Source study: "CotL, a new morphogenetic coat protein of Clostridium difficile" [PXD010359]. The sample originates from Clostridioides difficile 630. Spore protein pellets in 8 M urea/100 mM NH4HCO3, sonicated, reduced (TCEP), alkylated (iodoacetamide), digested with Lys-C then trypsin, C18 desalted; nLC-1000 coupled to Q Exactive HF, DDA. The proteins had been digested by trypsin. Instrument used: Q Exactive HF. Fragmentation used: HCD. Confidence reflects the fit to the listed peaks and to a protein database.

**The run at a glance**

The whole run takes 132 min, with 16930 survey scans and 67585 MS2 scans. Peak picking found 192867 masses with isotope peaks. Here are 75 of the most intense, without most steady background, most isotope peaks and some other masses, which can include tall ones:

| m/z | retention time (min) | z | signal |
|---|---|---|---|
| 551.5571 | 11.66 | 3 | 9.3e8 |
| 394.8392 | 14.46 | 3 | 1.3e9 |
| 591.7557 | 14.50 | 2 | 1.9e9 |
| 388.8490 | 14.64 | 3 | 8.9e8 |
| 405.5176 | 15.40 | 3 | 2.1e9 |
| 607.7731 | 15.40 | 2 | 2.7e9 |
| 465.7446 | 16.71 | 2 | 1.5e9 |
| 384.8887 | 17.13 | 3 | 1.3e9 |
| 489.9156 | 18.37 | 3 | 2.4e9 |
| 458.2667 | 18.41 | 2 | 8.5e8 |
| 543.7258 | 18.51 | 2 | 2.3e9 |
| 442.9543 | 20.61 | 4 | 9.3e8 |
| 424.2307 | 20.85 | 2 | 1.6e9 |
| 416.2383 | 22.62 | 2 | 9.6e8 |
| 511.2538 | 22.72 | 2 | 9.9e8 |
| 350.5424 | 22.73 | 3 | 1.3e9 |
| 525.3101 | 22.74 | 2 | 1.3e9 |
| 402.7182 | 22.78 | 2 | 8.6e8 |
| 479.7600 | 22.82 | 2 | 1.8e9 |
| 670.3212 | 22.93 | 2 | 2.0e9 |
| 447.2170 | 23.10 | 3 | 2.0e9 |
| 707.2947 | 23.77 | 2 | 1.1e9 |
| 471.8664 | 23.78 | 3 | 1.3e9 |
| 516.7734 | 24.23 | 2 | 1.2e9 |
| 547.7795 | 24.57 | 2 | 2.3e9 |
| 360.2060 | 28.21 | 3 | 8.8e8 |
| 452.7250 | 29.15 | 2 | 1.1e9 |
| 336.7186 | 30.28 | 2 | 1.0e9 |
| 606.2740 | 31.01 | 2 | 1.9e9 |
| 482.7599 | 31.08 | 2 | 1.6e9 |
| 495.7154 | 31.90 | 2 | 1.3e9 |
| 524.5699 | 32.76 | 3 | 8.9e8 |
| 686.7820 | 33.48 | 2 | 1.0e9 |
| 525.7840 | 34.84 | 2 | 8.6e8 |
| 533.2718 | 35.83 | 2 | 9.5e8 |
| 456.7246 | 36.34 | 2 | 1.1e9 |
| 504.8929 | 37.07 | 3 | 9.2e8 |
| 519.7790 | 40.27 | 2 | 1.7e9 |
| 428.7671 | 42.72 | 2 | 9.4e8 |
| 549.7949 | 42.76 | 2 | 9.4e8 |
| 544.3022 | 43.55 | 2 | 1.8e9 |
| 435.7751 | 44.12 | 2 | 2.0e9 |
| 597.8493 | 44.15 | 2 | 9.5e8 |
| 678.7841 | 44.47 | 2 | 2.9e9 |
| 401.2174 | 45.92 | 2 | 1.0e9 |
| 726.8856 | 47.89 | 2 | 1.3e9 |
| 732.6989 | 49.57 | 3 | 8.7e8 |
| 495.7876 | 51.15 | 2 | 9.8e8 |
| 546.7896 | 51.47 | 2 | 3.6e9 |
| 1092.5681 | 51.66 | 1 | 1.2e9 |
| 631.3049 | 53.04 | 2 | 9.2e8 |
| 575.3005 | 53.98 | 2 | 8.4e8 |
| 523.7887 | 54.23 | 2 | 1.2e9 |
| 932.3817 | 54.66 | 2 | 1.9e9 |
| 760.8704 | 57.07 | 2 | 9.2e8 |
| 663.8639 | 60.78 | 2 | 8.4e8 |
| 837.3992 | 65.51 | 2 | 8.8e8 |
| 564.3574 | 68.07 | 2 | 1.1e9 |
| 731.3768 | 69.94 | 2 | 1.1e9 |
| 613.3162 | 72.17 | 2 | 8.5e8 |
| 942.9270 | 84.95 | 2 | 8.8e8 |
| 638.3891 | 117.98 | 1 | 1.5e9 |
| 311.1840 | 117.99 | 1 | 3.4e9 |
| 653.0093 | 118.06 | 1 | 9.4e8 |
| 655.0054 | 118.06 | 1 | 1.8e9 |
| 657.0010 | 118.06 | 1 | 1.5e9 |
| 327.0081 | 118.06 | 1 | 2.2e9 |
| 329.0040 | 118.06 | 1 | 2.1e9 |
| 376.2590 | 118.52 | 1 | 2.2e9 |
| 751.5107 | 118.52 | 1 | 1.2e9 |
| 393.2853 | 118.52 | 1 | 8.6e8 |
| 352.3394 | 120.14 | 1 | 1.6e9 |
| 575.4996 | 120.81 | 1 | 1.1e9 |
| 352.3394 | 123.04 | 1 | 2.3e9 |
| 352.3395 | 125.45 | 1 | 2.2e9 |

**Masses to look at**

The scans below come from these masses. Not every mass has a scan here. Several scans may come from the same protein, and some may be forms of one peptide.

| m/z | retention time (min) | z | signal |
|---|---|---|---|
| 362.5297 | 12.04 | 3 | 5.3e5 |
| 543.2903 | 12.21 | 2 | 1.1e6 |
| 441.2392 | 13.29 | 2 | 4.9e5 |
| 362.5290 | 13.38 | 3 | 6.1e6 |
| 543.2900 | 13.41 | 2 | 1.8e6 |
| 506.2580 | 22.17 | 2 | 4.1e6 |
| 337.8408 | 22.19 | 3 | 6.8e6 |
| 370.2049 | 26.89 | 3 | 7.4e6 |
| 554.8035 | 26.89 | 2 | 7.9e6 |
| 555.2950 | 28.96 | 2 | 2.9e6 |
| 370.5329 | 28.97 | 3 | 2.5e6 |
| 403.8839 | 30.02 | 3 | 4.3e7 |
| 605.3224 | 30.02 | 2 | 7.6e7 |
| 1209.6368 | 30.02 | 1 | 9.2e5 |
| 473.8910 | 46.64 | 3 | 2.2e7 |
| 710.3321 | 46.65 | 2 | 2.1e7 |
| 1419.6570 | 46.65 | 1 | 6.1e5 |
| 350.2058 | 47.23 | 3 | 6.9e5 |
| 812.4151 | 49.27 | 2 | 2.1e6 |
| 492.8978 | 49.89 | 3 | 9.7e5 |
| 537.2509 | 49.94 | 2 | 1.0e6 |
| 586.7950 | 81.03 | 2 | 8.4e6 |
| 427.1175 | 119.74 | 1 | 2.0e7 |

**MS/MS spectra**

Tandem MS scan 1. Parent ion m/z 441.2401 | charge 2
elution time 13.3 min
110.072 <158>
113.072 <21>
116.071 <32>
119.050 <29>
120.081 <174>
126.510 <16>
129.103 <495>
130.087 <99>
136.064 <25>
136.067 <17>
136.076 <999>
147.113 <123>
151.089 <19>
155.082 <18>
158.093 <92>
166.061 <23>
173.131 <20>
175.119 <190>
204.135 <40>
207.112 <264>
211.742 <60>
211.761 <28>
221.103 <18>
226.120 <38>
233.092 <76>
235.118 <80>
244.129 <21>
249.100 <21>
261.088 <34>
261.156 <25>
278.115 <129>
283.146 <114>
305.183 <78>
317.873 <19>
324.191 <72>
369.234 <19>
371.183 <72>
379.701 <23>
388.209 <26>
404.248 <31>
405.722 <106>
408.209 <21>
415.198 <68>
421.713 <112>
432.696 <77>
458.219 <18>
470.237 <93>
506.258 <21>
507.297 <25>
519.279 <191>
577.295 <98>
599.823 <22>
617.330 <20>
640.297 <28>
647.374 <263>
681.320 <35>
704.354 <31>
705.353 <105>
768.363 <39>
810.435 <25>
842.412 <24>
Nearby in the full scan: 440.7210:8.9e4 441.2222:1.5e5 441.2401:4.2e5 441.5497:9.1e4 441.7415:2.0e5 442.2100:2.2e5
Peak labels: [(147.113, "y1 +K"), (204.135, "y2 +G"), (305.183, "y3 +T"), (404.248, "y4 +V"), (519.279, "y5 +D"), (647.374, "y6 +K"), (324.191, "y6^2"), (810.435, "y7 +Y"), (405.722, "y7^2"), (577.295, "b5"), (129.103, "y1-H2O"), (130.087, "y1-NH3"), (207.112, "a2"), (244.129, "int(KD)"), (506.258, "int(YKDV)"), (136.076, "imm(Y)")]
Putative peptide: AYKDVTGK
How sure: confident, 99%
Protein: Delta-lactam-biosynthetic de-N-acteylase (CD630_14300, Q18BV2)

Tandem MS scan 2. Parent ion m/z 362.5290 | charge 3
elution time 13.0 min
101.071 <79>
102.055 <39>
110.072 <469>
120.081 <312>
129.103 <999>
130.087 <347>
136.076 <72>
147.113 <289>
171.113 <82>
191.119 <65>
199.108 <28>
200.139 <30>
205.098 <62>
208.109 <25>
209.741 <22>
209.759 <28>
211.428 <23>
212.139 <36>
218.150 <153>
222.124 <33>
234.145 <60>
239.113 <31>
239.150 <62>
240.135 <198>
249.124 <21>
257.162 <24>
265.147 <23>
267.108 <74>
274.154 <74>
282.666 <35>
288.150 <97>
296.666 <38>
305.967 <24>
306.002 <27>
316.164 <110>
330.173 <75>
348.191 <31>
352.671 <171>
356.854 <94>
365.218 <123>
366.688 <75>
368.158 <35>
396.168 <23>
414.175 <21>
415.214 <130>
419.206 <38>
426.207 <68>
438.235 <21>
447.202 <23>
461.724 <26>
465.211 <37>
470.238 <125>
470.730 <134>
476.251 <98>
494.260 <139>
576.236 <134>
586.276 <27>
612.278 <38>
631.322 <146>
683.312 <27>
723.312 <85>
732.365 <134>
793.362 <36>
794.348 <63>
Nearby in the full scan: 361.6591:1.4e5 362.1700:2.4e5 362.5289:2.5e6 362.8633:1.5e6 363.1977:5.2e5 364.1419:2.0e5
Peak labels: [(147.113, "y1 +K"), (218.150, "y2 +A"), (365.218, "y3 +F"), (494.260, "y4 +E"), (631.322, "y5 +H"), (316.164, "y5^2"), (732.365, "y6 +T"), (366.688, "y6^2"), (415.214, "y7^2 +P"), (257.162, "b2 +KQ"), (296.666, "b5^2 +PTH"), (470.238, "b8^2 +EFA"), (129.103, "y1-H2O"), (130.087, "y1-NH3"), (200.139, "y2-H2O"), (348.191, "y3-NH3"), (476.251, "y4-H2O"), (470.730, "y8-NH3^2"), (239.150, "b2-H2O"), (240.135, "b2-NH3"), (438.235, "b4-NH3"), (288.150, "b5-NH3^2"), (352.671, "b6-NH3^2"), (426.207, "b7-NH3^2"), (461.724, "b8-NH3^2"), (356.854, "prec-NH3^3"), (171.113, "int(PT-CO)"), (199.108, "int(PT)"), (239.113, "int(TH)"), (267.108, "int(HE)"), (368.158, "int(THE)"), (396.168, "int(HEF-H2O)"), (414.175, "int(HEF)"), (465.211, "int(PTHE)"), (612.278, "int(PTHEF)"), (683.312, "int(PTHEFA)"), (101.071, "imm(Q)"), (102.055, "imm(E)"), (110.072, "imm(H)"), (120.081, "imm(F)")]
Putative peptide: KQPTHEFAK
How sure: confident, 99%
Protein: Delta-lactam-biosynthetic de-N-acteylase (CD630_14300, Q18BV2)

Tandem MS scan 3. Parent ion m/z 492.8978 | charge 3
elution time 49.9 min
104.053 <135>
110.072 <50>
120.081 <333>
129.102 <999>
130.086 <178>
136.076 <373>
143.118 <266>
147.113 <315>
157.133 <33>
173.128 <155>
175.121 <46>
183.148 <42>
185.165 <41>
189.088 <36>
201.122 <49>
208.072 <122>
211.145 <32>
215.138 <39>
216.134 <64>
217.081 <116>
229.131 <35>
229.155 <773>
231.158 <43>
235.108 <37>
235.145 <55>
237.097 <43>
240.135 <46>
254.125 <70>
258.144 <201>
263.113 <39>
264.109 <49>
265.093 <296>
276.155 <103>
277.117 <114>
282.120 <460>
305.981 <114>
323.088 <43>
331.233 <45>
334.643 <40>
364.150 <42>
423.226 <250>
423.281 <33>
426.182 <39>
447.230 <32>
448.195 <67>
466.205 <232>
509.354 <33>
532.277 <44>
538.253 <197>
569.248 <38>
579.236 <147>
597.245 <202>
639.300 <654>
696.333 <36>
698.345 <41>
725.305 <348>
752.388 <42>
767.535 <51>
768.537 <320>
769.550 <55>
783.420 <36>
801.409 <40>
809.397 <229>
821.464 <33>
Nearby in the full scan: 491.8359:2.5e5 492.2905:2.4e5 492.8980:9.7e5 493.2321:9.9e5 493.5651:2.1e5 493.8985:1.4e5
Peak labels: [(147.113, "y1 +K"), (276.155, "y2 +E"), (423.226, "y3 +F"), (538.253, "y4 +D"), (639.300, "y5 +T"), (752.388, "y6 +I"), (809.397, "y7 +G"), (282.120, "b2 +(+57.02)-SH"), (466.205, "b4 +PS"), (597.245, "b5 +M"), (334.643, "b6^2 +A"), (725.305, "b7 +G"), (129.102, "y1-H2O"), (130.086, "y1-NH3"), (258.144, "y2-H2O"), (264.109, "b2-H2O"), (448.195, "b4-H2O"), (579.236, "b5-H2O"), (254.125, "a2"), (569.248, "a5"), (189.088, "int(TD-CO)"), (215.138, "int(IT)"), (217.081, "int(TD)"), (277.117, "int(FE)"), (364.150, "int(TDF)"), (104.053, "imm(M)"), (110.072, "imm(H)"), (120.081, "imm(F)")]
Putative peptide: (+57.02)-SHPSMAGITDFEK
How sure: tentative, 55%
Also possible: SH(+57.02)PSMAGITDFEK (doubtful, 15%)
Protein: Delta-lactam-biosynthetic de-N-acteylase (CD630_14300, Q18BV2), if the peptide is right

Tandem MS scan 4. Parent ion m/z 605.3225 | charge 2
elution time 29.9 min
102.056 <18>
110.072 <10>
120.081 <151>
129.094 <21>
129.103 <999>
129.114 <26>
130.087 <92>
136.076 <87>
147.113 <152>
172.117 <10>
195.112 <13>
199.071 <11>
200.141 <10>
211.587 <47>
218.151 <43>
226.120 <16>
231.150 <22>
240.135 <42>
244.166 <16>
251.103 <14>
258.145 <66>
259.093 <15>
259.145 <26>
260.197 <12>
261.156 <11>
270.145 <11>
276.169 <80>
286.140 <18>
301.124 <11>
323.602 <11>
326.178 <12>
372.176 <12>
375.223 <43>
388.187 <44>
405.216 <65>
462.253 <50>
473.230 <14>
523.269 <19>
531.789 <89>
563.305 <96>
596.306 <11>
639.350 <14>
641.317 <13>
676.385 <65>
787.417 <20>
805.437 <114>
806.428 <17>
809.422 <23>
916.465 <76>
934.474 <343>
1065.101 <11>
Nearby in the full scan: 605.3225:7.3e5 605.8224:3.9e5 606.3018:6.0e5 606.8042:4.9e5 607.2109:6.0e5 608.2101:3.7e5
Peak labels: [(147.113, "y1 +K"), (375.223, "y3 +VE"), (462.253, "y4 +S"), (563.305, "y5 +T"), (676.385, "y6 +I"), (805.437, "y7 +E"), (531.789, "y9^2 +KE"), (276.169, "b2 +FK"), (405.216, "b3 +E"), (934.474, "b8"), (129.103, "y1-H2O"), (130.087, "y1-NH3"), (258.145, "y2-H2O"), (787.417, "y7-H2O"), (259.145, "b2-NH3"), (388.187, "b3-NH3"), (916.465, "b8-H2O"), (523.269, "b9-H2O^2"), (596.306, "prec-H2O^2"), (259.093, "int(EE)"), (372.176, "int(EEI)"), (102.056, "imm(E)"), (120.081, "imm(F)")]
Putative peptide: FKEEITSVEK
How sure: confident, 99%
Protein: Delta-lactam-biosynthetic de-N-acteylase (CD630_14300, Q18BV2)

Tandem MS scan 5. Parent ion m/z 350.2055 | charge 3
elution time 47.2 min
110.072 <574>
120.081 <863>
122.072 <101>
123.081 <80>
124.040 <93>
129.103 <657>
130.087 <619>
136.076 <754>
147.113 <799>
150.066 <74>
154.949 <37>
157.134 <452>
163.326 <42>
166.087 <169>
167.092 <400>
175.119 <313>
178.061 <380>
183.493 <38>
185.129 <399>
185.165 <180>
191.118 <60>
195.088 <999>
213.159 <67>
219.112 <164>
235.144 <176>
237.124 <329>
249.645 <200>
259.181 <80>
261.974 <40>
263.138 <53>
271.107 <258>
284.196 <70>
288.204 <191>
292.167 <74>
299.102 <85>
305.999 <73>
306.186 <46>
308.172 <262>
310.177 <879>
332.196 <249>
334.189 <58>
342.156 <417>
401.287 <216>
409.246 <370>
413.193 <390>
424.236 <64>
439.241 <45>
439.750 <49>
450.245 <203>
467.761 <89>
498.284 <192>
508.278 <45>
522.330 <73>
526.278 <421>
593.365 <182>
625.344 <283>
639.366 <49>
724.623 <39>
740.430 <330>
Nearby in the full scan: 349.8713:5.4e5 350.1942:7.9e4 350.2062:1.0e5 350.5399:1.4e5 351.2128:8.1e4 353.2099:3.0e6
Peak labels: [(147.113, "y1 +K"), (310.177, "y2 +Y"), (409.246, "y3 +V"), (522.330, "y4 +I"), (593.365, "y5 +A"), (740.430, "y6 +F"), (467.761, "y8^2 +GH"), (308.172, "b3 +IGH"), (526.278, "b5 +FA"), (639.366, "b6 +I"), (129.103, "y1-H2O"), (130.087, "y1-NH3"), (292.167, "y2-H2O"), (498.284, "a5"), (157.134, "int(AI-CO)"), (167.092, "int(GH-CO)"), (185.129, "int(AI)"), (185.165, "int(IV-CO)"), (191.118, "int(FA-CO)"), (195.088, "int(GH)"), (213.159, "int(IV)"), (219.112, "int(FA)"), (235.144, "int(VY-CO)"), (263.138, "int(VY)"), (284.196, "int(AIV)"), (332.196, "int(FAI)"), (342.156, "int(GHF)"), (413.193, "int(GHFA)"), (110.072, "imm(H)"), (120.081, "imm(F)"), (136.076, "imm(Y)")]
Putative peptide: IGHFAIVYK with an M+1 precursor
How sure: confident, 99%
Protein: Acyl-CoA N-acyltransferase (CD630_19510, Q187R1)

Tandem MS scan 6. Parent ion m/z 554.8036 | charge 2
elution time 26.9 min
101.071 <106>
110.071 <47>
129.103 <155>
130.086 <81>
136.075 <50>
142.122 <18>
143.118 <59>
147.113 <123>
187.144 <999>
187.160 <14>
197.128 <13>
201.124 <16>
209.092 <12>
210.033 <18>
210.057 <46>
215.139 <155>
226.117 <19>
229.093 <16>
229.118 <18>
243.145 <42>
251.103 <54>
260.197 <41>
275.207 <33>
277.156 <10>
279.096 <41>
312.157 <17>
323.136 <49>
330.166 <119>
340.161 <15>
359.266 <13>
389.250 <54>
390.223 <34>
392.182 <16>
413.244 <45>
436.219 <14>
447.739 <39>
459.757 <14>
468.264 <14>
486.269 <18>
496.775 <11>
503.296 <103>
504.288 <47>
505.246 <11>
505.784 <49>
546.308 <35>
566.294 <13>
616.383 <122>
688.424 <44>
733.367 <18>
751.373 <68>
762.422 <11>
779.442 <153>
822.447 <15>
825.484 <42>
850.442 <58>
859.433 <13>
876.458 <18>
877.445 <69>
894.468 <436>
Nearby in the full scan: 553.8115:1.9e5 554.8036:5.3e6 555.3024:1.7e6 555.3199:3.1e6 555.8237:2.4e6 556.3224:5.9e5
Peak labels: [(147.113, "y1 +K"), (275.207, "y2 +K"), (389.250, "y3 +N"), (503.296, "y4 +N"), (616.383, "y5 +L"), (779.442, "y6 +Y"), (390.223, "y6^2"), (894.468, "y7 +D"), (447.739, "y7^2"), (504.288, "y8^2 +L"), (215.139, "b2 +TL"), (330.166, "b3 +D"), (129.103, "y1-H2O"), (130.086, "y1-NH3"), (486.269, "y4-NH3"), (762.422, "y6-NH3"), (876.458, "y7-H2O"), (877.445, "y7-NH3"), (197.128, "b2-H2O"), (312.157, "b3-H2O"), (187.144, "a2"), (201.124, "int(LD-CO)"), (229.093, "int(NN)"), (229.118, "int(LD)"), (243.145, "int(NK)"), (251.103, "int(DY-CO)"), (277.156, "int(YL)"), (279.096, "int(DY)"), (392.182, "int(LDY)"), (136.075, "imm(Y)")]
Putative peptide: TLDYLNNKK
How sure: confident, 99%
Protein: Delta-lactam-biosynthetic de-N-acteylase (CD630_14300, Q18BV2)
Likely co-fragmented peptide: VGQHTVEVLK, charge 2, m/z 555.32; its peaks: y2 260.197, y3 359.266, y6 688.424, b7 751.373, y7 825.484, b8 850.442

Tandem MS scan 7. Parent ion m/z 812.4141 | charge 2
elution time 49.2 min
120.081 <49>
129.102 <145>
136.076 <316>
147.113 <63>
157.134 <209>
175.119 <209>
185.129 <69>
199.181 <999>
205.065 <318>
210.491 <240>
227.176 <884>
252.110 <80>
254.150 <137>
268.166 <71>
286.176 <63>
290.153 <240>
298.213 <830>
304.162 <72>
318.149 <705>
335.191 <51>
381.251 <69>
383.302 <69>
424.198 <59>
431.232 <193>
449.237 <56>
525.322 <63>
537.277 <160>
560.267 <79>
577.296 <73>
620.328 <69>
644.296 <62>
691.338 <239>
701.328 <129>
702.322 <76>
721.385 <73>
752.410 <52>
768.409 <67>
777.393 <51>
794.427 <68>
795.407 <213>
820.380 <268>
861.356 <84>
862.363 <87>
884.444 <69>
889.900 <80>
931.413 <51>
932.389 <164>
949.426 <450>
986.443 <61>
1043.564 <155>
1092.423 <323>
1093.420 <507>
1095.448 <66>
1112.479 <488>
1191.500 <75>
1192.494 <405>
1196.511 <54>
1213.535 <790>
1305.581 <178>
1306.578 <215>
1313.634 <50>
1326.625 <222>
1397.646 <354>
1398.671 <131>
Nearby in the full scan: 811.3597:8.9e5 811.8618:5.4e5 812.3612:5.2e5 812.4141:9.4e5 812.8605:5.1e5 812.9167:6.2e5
Peak labels: [(147.113, "y1 +K"), (335.191, "y3 +ST"), (449.237, "y4 +N"), (577.296, "y5 +Q"), (691.338, "y6 +N"), (820.380, "y7 +E"), (949.426, "y8 +E"), (1112.479, "y9 +Y"), (1213.535, "y10 +T"), (1326.625, "y11 +I"), (1397.646, "y12 +A"), (227.176, "b2 +II"), (298.213, "b3 +A"), (129.102, "y1-H2O"), (431.232, "y4-H2O"), (560.267, "y5-NH3"), (931.413, "y8-H2O"), (932.389, "y8-NH3"), (1095.448, "y9-NH3"), (1196.511, "y10-NH3"), (199.181, "a2"), (157.134, "int(IA-CO)"), (185.129, "int(IA)"), (268.166, "int(AIT-H2O)"), (286.176, "int(AIT)"), (136.076, "imm(Y)")]
Putative peptide: IIAITYEENQNSTK
How sure: confident, 99%
Protein: Acyl-CoA N-acyltransferase (CD630_19510, Q187R1)
Likely co-fragmented peptide: M(+15.99)GLLVC(+57.02)AC(+57.02)GPNEER, charge 2, m/z 811.36; its peaks: y1 175.119, b2 205.065, y2 304.162, b3 318.149, y5 644.296, y7 861.356, y9 1092.423

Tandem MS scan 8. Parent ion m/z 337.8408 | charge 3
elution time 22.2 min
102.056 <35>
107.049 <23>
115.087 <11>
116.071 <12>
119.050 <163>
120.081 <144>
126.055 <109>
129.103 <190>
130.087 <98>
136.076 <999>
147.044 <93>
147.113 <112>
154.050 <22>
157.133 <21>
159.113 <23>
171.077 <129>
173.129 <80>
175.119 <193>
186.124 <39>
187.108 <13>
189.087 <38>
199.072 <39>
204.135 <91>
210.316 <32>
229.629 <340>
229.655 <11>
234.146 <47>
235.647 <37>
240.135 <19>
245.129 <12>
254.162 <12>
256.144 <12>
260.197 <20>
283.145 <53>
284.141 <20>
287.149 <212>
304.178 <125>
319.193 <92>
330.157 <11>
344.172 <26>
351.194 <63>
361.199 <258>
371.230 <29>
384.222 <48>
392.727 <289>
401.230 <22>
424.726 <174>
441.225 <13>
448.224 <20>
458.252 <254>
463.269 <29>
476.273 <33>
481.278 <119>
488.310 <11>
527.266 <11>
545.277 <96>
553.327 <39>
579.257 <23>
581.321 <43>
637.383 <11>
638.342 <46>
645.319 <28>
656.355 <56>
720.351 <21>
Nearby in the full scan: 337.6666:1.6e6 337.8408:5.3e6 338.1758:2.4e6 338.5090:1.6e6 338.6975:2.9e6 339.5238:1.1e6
Peak labels: [(147.113, "y1 +K"), (204.135, "y2 +G"), (448.224, "y4 +PM(+15.99)"), (545.277, "y5 +P"), (351.194, "y6^2 +R"), (424.726, "y7^2 +F"), (129.103, "y1-H2O"), (130.087, "y1-NH3"), (186.124, "y2-H2O"), (187.108, "y2-NH3"), (384.222, "y4-CH4SO"), (481.278, "y5-CH4SO"), (637.383, "y6-CH4SO"), (319.193, "y6-CH4SO^2"), (392.727, "y7-CH4SO^2"), (283.145, "a2"), (401.230, "int(FRP)"), (120.081, "imm(F)"), (136.076, "imm(Y)")]
Putative peptide: YFRPPM(+15.99)GK
How sure: confident, 99%
Protein: Delta-lactam-biosynthetic de-N-acteylase (CD630_14300, Q18BV2)

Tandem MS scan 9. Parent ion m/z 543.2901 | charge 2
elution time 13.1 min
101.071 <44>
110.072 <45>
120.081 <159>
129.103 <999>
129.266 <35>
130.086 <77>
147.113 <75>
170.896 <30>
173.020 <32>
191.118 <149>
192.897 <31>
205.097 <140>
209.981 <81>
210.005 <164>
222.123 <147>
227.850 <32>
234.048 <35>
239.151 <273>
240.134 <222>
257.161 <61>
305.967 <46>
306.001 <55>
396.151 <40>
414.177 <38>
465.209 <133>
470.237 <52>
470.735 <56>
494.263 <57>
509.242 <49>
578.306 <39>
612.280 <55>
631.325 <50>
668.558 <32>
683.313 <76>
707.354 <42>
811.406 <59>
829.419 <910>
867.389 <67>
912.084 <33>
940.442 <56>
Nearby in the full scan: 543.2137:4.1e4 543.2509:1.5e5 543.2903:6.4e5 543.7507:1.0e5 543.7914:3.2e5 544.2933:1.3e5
Same neutral mass as scan 2, at another charge and at about the same time. The peaks in common include scan 2's b2, b8^2, y1, y4 and y5.
Peak labels: [(147.113, "y1 +K"), (494.263, "y4 +EFA"), (631.325, "y5 +H"), (829.419, "y7 +PT"), (257.161, "b2 +KQ"), (470.237, "b8^2"), (129.103, "y1-H2O"), (130.086, "y1-NH3"), (811.406, "y7-H2O"), (940.442, "y8-NH3"), (470.735, "y8-NH3^2"), (239.151, "b2-H2O"), (240.134, "b2-NH3"), (414.177, "int(HEF)"), (465.209, "int(PTHE)"), (612.280, "int(PTHEF)"), (683.313, "int(PTHEFA)"), (101.071, "imm(Q)"), (110.072, "imm(H)"), (120.081, "imm(F)")]
Putative peptide: KQPTHEFAK
How sure: confident, 98%
Protein: Delta-lactam-biosynthetic de-N-acteylase (CD630_14300, Q18BV2)

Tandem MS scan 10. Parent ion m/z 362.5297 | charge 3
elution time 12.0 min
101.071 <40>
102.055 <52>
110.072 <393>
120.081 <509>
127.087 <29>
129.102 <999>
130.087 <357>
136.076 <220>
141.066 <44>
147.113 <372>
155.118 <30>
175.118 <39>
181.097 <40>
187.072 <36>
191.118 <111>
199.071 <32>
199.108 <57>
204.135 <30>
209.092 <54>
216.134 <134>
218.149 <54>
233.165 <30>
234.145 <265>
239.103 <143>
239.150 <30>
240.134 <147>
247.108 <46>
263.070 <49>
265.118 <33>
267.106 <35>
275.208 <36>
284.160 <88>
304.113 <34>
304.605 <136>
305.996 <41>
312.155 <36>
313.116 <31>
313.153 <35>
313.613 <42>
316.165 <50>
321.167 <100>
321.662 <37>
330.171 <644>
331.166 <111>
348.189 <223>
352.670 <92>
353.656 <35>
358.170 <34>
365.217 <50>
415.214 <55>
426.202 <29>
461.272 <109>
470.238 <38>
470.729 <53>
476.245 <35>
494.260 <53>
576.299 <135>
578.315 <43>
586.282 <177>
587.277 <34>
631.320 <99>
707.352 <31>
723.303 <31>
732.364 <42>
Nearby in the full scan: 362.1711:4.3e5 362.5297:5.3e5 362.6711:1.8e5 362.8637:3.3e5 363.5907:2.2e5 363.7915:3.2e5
Same neutral mass as scan 9, at another charge. Recurring here: scan 9's b8^2, y1, y4 and y5.
Peak labels: [(147.113, "y1 +K"), (218.149, "y2 +A"), (365.217, "y3 +F"), (494.260, "y4 +E"), (631.320, "y5 +H"), (316.165, "y5^2"), (732.364, "y6 +T"), (415.214, "y7^2 +P"), (470.238, "b8^2"), (129.102, "y1-H2O"), (130.087, "y1-NH3"), (348.189, "y3-NH3"), (476.245, "y4-H2O"), (358.170, "y6-NH3^2"), (470.729, "y8-NH3^2"), (239.150, "b2-H2O"), (240.134, "b2-NH3"), (352.670, "b6-NH3^2"), (426.202, "b7-NH3^2"), (101.071, "imm(Q)"), (102.055, "imm(E)"), (110.072, "imm(H)"), (120.081, "imm(F)")]
Putative peptide: KQPTHEFAK
How sure: confident, 99%
Protein: Delta-lactam-biosynthetic de-N-acteylase (CD630_14300, Q18BV2)

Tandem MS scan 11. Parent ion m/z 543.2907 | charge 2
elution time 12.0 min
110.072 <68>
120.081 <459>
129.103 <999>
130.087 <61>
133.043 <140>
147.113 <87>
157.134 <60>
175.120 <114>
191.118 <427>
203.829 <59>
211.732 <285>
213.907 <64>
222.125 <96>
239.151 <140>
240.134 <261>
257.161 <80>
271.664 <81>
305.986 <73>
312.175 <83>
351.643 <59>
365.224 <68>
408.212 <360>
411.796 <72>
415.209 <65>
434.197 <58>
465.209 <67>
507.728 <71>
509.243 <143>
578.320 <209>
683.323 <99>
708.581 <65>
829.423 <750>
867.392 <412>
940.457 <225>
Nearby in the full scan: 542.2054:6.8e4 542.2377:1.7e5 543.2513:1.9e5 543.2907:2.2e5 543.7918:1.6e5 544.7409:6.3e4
The same neutral mass as scan 10, in a different charge state and at about the same time. The peaks in common include that scan's y1, y3 and y7^2.
Peak labels: [(147.113, "y1 +K"), (365.224, "y3 +FA"), (829.423, "y7"), (415.209, "y7^2"), (257.161, "b2 +KQ"), (129.103, "y1-H2O"), (130.087, "y1-NH3"), (940.457, "y8-NH3"), (239.151, "b2-H2O"), (240.134, "b2-NH3"), (465.209, "int(PTHE)"), (110.072, "imm(H)"), (120.081, "imm(F)")]
Putative peptide: KQPTHEFAK
How sure: fairly confident, 90%
Protein: Delta-lactam-biosynthetic de-N-acteylase (CD630_14300, Q18BV2)

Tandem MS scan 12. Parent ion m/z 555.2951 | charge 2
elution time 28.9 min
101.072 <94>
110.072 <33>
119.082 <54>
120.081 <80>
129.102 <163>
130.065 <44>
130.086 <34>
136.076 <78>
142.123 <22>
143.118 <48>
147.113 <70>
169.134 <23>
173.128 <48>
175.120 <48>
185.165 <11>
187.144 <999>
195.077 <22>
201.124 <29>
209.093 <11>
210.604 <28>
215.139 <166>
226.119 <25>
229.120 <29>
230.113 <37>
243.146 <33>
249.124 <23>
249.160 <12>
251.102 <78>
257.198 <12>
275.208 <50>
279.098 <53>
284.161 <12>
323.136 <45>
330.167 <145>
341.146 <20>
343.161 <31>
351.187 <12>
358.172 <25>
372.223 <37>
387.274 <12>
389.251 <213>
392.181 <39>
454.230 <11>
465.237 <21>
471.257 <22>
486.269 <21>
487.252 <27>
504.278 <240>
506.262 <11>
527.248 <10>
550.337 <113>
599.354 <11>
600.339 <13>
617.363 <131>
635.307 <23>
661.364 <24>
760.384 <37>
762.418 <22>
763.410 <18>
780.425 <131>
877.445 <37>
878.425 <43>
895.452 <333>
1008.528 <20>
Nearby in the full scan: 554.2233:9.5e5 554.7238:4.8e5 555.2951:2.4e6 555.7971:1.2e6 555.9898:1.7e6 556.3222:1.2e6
Against scan 6, the neutral mass is about 0.98 Da heavier. Recurring here: that scan's b2, b3, y1, y2 and y3. Moved by the same mass: scan 6's y4 to 504.278, y5 to 617.363, y6 to 780.425, y7 to 895.452.
Peak labels: [(147.113, "y1 +K"), (275.208, "y2 +K"), (389.251, "y3 +N"), (504.278, "y4 +N(+0.98)"), (617.363, "y5 +L"), (780.425, "y6 +Y"), (895.452, "y7 +D"), (1008.528, "y8 +L"), (215.139, "b2 +TL"), (330.167, "b3 +D"), (129.102, "y1-H2O"), (130.086, "y1-NH3"), (257.198, "y2-H2O"), (372.223, "y3-NH3"), (486.269, "y4-H2O"), (487.252, "y4-NH3"), (600.339, "y5-NH3"), (877.445, "y7-H2O"), (878.425, "y7-NH3"), (187.144, "a2"), (201.124, "int(LD-CO)"), (229.120, "int(LD)"), (243.146, "int(NK)"), (251.102, "int(DY-CO)"), (279.098, "int(DY)"), (343.161, "int(LN(+0.98)N)"), (358.172, "int(N(+0.98)NK)"), (392.181, "int(LDY)"), (471.257, "int(LN(+0.98)NK)"), (136.076, "imm(Y)")]
Putative peptide: TLDYLN(+0.98)NKK
How sure: fairly confident, 95%
Protein: Delta-lactam-biosynthetic de-N-acteylase (CD630_14300, Q18BV2)

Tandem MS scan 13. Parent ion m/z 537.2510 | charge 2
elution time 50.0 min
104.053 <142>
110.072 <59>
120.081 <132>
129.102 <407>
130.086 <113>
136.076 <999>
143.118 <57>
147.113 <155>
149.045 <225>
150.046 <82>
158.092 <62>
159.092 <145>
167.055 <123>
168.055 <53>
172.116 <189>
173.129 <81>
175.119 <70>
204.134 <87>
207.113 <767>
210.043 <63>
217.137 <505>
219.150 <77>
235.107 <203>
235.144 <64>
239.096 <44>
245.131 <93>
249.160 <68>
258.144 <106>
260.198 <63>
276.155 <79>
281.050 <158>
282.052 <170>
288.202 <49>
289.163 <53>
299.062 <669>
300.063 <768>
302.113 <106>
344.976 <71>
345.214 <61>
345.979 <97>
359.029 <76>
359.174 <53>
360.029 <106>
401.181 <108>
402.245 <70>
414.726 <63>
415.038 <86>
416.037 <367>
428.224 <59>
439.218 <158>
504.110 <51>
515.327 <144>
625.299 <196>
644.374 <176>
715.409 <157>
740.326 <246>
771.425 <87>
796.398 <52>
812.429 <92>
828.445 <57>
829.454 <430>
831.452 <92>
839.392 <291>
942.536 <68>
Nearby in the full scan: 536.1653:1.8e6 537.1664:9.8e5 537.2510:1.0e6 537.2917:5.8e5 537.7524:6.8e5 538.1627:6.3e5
Peak labels: [(147.113, "y1 +K"), (276.155, "y2 +E"), (439.218, "y3 +Y"), (625.299, "y4 +W"), (740.326, "y5 +D"), (839.392, "y6 +V"), (235.107, "b2 +AY"), (129.102, "y1-H2O"), (130.086, "y1-NH3"), (258.144, "y2-H2O"), (207.113, "a2"), (401.181, "int(VDW)"), (136.076, "imm(Y)"), (159.092, "imm(W)")]
Putative peptide: AYVDWYEK
How sure: confident, 99%
Protein: Delta-lactam-biosynthetic de-N-acteylase (CD630_14300, Q18BV2)

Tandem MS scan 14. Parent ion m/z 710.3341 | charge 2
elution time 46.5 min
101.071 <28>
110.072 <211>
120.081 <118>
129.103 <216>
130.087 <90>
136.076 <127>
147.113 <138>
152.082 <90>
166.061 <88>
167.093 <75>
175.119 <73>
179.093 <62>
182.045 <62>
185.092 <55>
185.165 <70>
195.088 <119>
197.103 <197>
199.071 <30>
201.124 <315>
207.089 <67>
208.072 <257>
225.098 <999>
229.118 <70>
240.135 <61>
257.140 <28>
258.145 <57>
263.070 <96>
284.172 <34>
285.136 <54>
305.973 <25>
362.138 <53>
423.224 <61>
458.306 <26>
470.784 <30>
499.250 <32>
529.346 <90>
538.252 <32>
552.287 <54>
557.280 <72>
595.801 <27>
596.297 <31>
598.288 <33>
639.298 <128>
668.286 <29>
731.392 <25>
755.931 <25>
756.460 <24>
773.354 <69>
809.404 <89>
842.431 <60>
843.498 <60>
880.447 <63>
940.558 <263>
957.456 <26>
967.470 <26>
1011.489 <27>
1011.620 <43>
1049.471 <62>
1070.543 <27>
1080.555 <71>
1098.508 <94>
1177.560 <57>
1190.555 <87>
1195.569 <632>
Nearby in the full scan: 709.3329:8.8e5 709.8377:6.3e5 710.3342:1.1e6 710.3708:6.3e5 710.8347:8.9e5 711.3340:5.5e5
Peak labels: [(147.113, "y1 +K"), (423.224, "y3 +FE"), (538.252, "y4 +D"), (639.298, "y5 +T"), (809.404, "y7 +GI"), (880.447, "y8 +A"), (1011.489, "y9 +M"), (1098.508, "y10 +S"), (1195.569, "y11 +P"), (598.288, "y11^2"), (225.098, "b2 +SH"), (668.286, "b7"), (129.103, "y1-H2O"), (130.087, "y1-NH3"), (258.145, "y2-H2O"), (1177.560, "y11-H2O"), (207.089, "b2-H2O"), (197.103, "a2"), (185.092, "int(PS)"), (557.280, "int(PSMAGI)"), (110.072, "imm(H)"), (120.081, "imm(F)")]
Putative peptide: SHPSMAGITDFEK
How sure: confident, 99%
Protein: Delta-lactam-biosynthetic de-N-acteylase (CD630_14300, Q18BV2)

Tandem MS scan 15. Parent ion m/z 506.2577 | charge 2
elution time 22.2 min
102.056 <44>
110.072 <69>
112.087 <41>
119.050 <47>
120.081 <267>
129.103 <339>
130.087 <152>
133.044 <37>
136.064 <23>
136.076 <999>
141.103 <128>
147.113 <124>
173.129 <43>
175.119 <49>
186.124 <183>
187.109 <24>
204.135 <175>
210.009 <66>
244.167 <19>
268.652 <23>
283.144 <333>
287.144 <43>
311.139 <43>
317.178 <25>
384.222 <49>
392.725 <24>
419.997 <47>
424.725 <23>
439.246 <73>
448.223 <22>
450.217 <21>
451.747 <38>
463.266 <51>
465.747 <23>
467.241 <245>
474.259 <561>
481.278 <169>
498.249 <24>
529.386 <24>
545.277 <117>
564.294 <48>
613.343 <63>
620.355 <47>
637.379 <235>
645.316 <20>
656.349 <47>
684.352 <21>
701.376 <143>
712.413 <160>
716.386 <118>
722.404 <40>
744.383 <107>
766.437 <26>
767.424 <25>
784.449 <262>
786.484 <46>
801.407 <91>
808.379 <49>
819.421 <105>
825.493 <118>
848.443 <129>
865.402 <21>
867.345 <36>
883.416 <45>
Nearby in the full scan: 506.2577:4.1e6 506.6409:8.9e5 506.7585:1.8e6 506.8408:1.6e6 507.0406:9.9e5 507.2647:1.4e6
Same neutral mass as scan 8, at another charge and at about the same time. The peaks in common include that scan's y1, y2, y4, y5 and y7^2.
Peak labels: [(147.113, "y1 +K"), (204.135, "y2 +G"), (448.223, "y4 +PM(+15.99)"), (545.277, "y5 +P"), (701.376, "y6 +R"), (848.443, "y7 +F"), (424.725, "y7^2"), (311.139, "b2 +YF"), (467.241, "b3 +R"), (564.294, "b4 +P"), (808.379, "b6 +PM(+15.99)"), (865.402, "b7 +G"), (129.103, "y1-H2O"), (130.087, "y1-NH3"), (186.124, "y2-H2O"), (187.109, "y2-NH3"), (384.222, "y4-CH4SO"), (481.278, "y5-CH4SO"), (637.379, "y6-CH4SO"), (684.352, "y6-NH3"), (784.449, "y7-CH4SO"), (392.725, "y7-CH4SO^2"), (450.217, "b3-NH3"), (744.383, "b6-CH4SO"), (801.407, "b7-CH4SO"), (283.144, "a2"), (439.246, "a3"), (474.259, "prec-CH4SO^2"), (498.249, "int(RPPM(+15.99))"), (112.087, "imm(R-NH3)"), (120.081, "imm(F)"), (136.076, "imm(Y)")]
Putative peptide: YFRPPM(+15.99)GK
How sure: confident, 99%
Protein: Delta-lactam-biosynthetic de-N-acteylase (CD630_14300, Q18BV2)

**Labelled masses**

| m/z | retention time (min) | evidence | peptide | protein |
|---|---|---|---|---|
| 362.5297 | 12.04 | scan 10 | KQPTHEFAK | Delta-lactam-biosynthetic de-N-acteylase (Q18BV2) |
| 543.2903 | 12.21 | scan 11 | KQPTHEFAK | Delta-lactam-biosynthetic de-N-acteylase (Q18BV2) |
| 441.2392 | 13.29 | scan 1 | AYKDVTGK | Delta-lactam-biosynthetic de-N-acteylase (Q18BV2) |
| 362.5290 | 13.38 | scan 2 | KQPTHEFAK | Delta-lactam-biosynthetic de-N-acteylase (Q18BV2) |
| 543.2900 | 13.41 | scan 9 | KQPTHEFAK | Delta-lactam-biosynthetic de-N-acteylase (Q18BV2) |
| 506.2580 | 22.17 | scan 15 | YFRPPM(+15.99)GK | Delta-lactam-biosynthetic de-N-acteylase (Q18BV2) |
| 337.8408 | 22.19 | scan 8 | YFRPPM(+15.99)GK | Delta-lactam-biosynthetic de-N-acteylase (Q18BV2) |
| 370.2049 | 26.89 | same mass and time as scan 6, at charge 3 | TLDYLNNKK | Delta-lactam-biosynthetic de-N-acteylase (Q18BV2) |
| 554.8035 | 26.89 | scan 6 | TLDYLNNKK | Delta-lactam-biosynthetic de-N-acteylase (Q18BV2) |
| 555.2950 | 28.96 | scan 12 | TLDYLN(+0.98)NKK | Delta-lactam-biosynthetic de-N-acteylase (Q18BV2) |
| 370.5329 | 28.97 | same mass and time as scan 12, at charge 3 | TLDYLN(+0.98)NKK | Delta-lactam-biosynthetic de-N-acteylase (Q18BV2) |
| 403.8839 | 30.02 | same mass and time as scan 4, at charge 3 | FKEEITSVEK | Delta-lactam-biosynthetic de-N-acteylase (Q18BV2) |
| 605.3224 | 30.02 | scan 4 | FKEEITSVEK | Delta-lactam-biosynthetic de-N-acteylase (Q18BV2) |
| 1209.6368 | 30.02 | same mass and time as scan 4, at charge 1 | FKEEITSVEK | Delta-lactam-biosynthetic de-N-acteylase (Q18BV2) |
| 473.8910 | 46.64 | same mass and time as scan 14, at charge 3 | SHPSMAGITDFEK | Delta-lactam-biosynthetic de-N-acteylase (Q18BV2) |
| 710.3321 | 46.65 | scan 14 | SHPSMAGITDFEK | Delta-lactam-biosynthetic de-N-acteylase (Q18BV2) |
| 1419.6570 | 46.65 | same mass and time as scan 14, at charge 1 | SHPSMAGITDFEK | Delta-lactam-biosynthetic de-N-acteylase (Q18BV2) |
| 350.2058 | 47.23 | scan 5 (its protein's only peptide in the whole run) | IGHFAIVYK with an M+1 precursor | Acyl-CoA N-acyltransferase (Q187R1) (rests on one peptide) |
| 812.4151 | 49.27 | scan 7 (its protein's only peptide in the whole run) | IIAITYEENQNSTK | Acyl-CoA N-acyltransferase (Q187R1) (rests on one peptide) |
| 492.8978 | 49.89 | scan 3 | (+57.02)-SHPSMAGITDFEK (uncertain) | Delta-lactam-biosynthetic de-N-acteylase (Q18BV2), if the peptide is right |
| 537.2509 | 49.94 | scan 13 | AYVDWYEK | Delta-lactam-biosynthetic de-N-acteylase (Q18BV2) |
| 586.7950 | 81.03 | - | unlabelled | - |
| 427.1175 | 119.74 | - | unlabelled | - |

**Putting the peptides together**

- Scans 1, 2, 4, 6, 8, 9, 10, 11, 12, 13, 14 and 15: 7 peptides of Delta-lactam-biosynthetic de-N-acteylase (CD630_14300, Q18BV2). These scans cover residues 144-174, 179-186, 208-224 and 266-274 of its 274 residues. Scan 3 may belong here too.
- Scans 5 and 7: 2 peptides of Acyl-CoA N-acyltransferase (CD630_19510, Q187R1). These scans cover residues 71-79 and 136-149 of its 185 residues.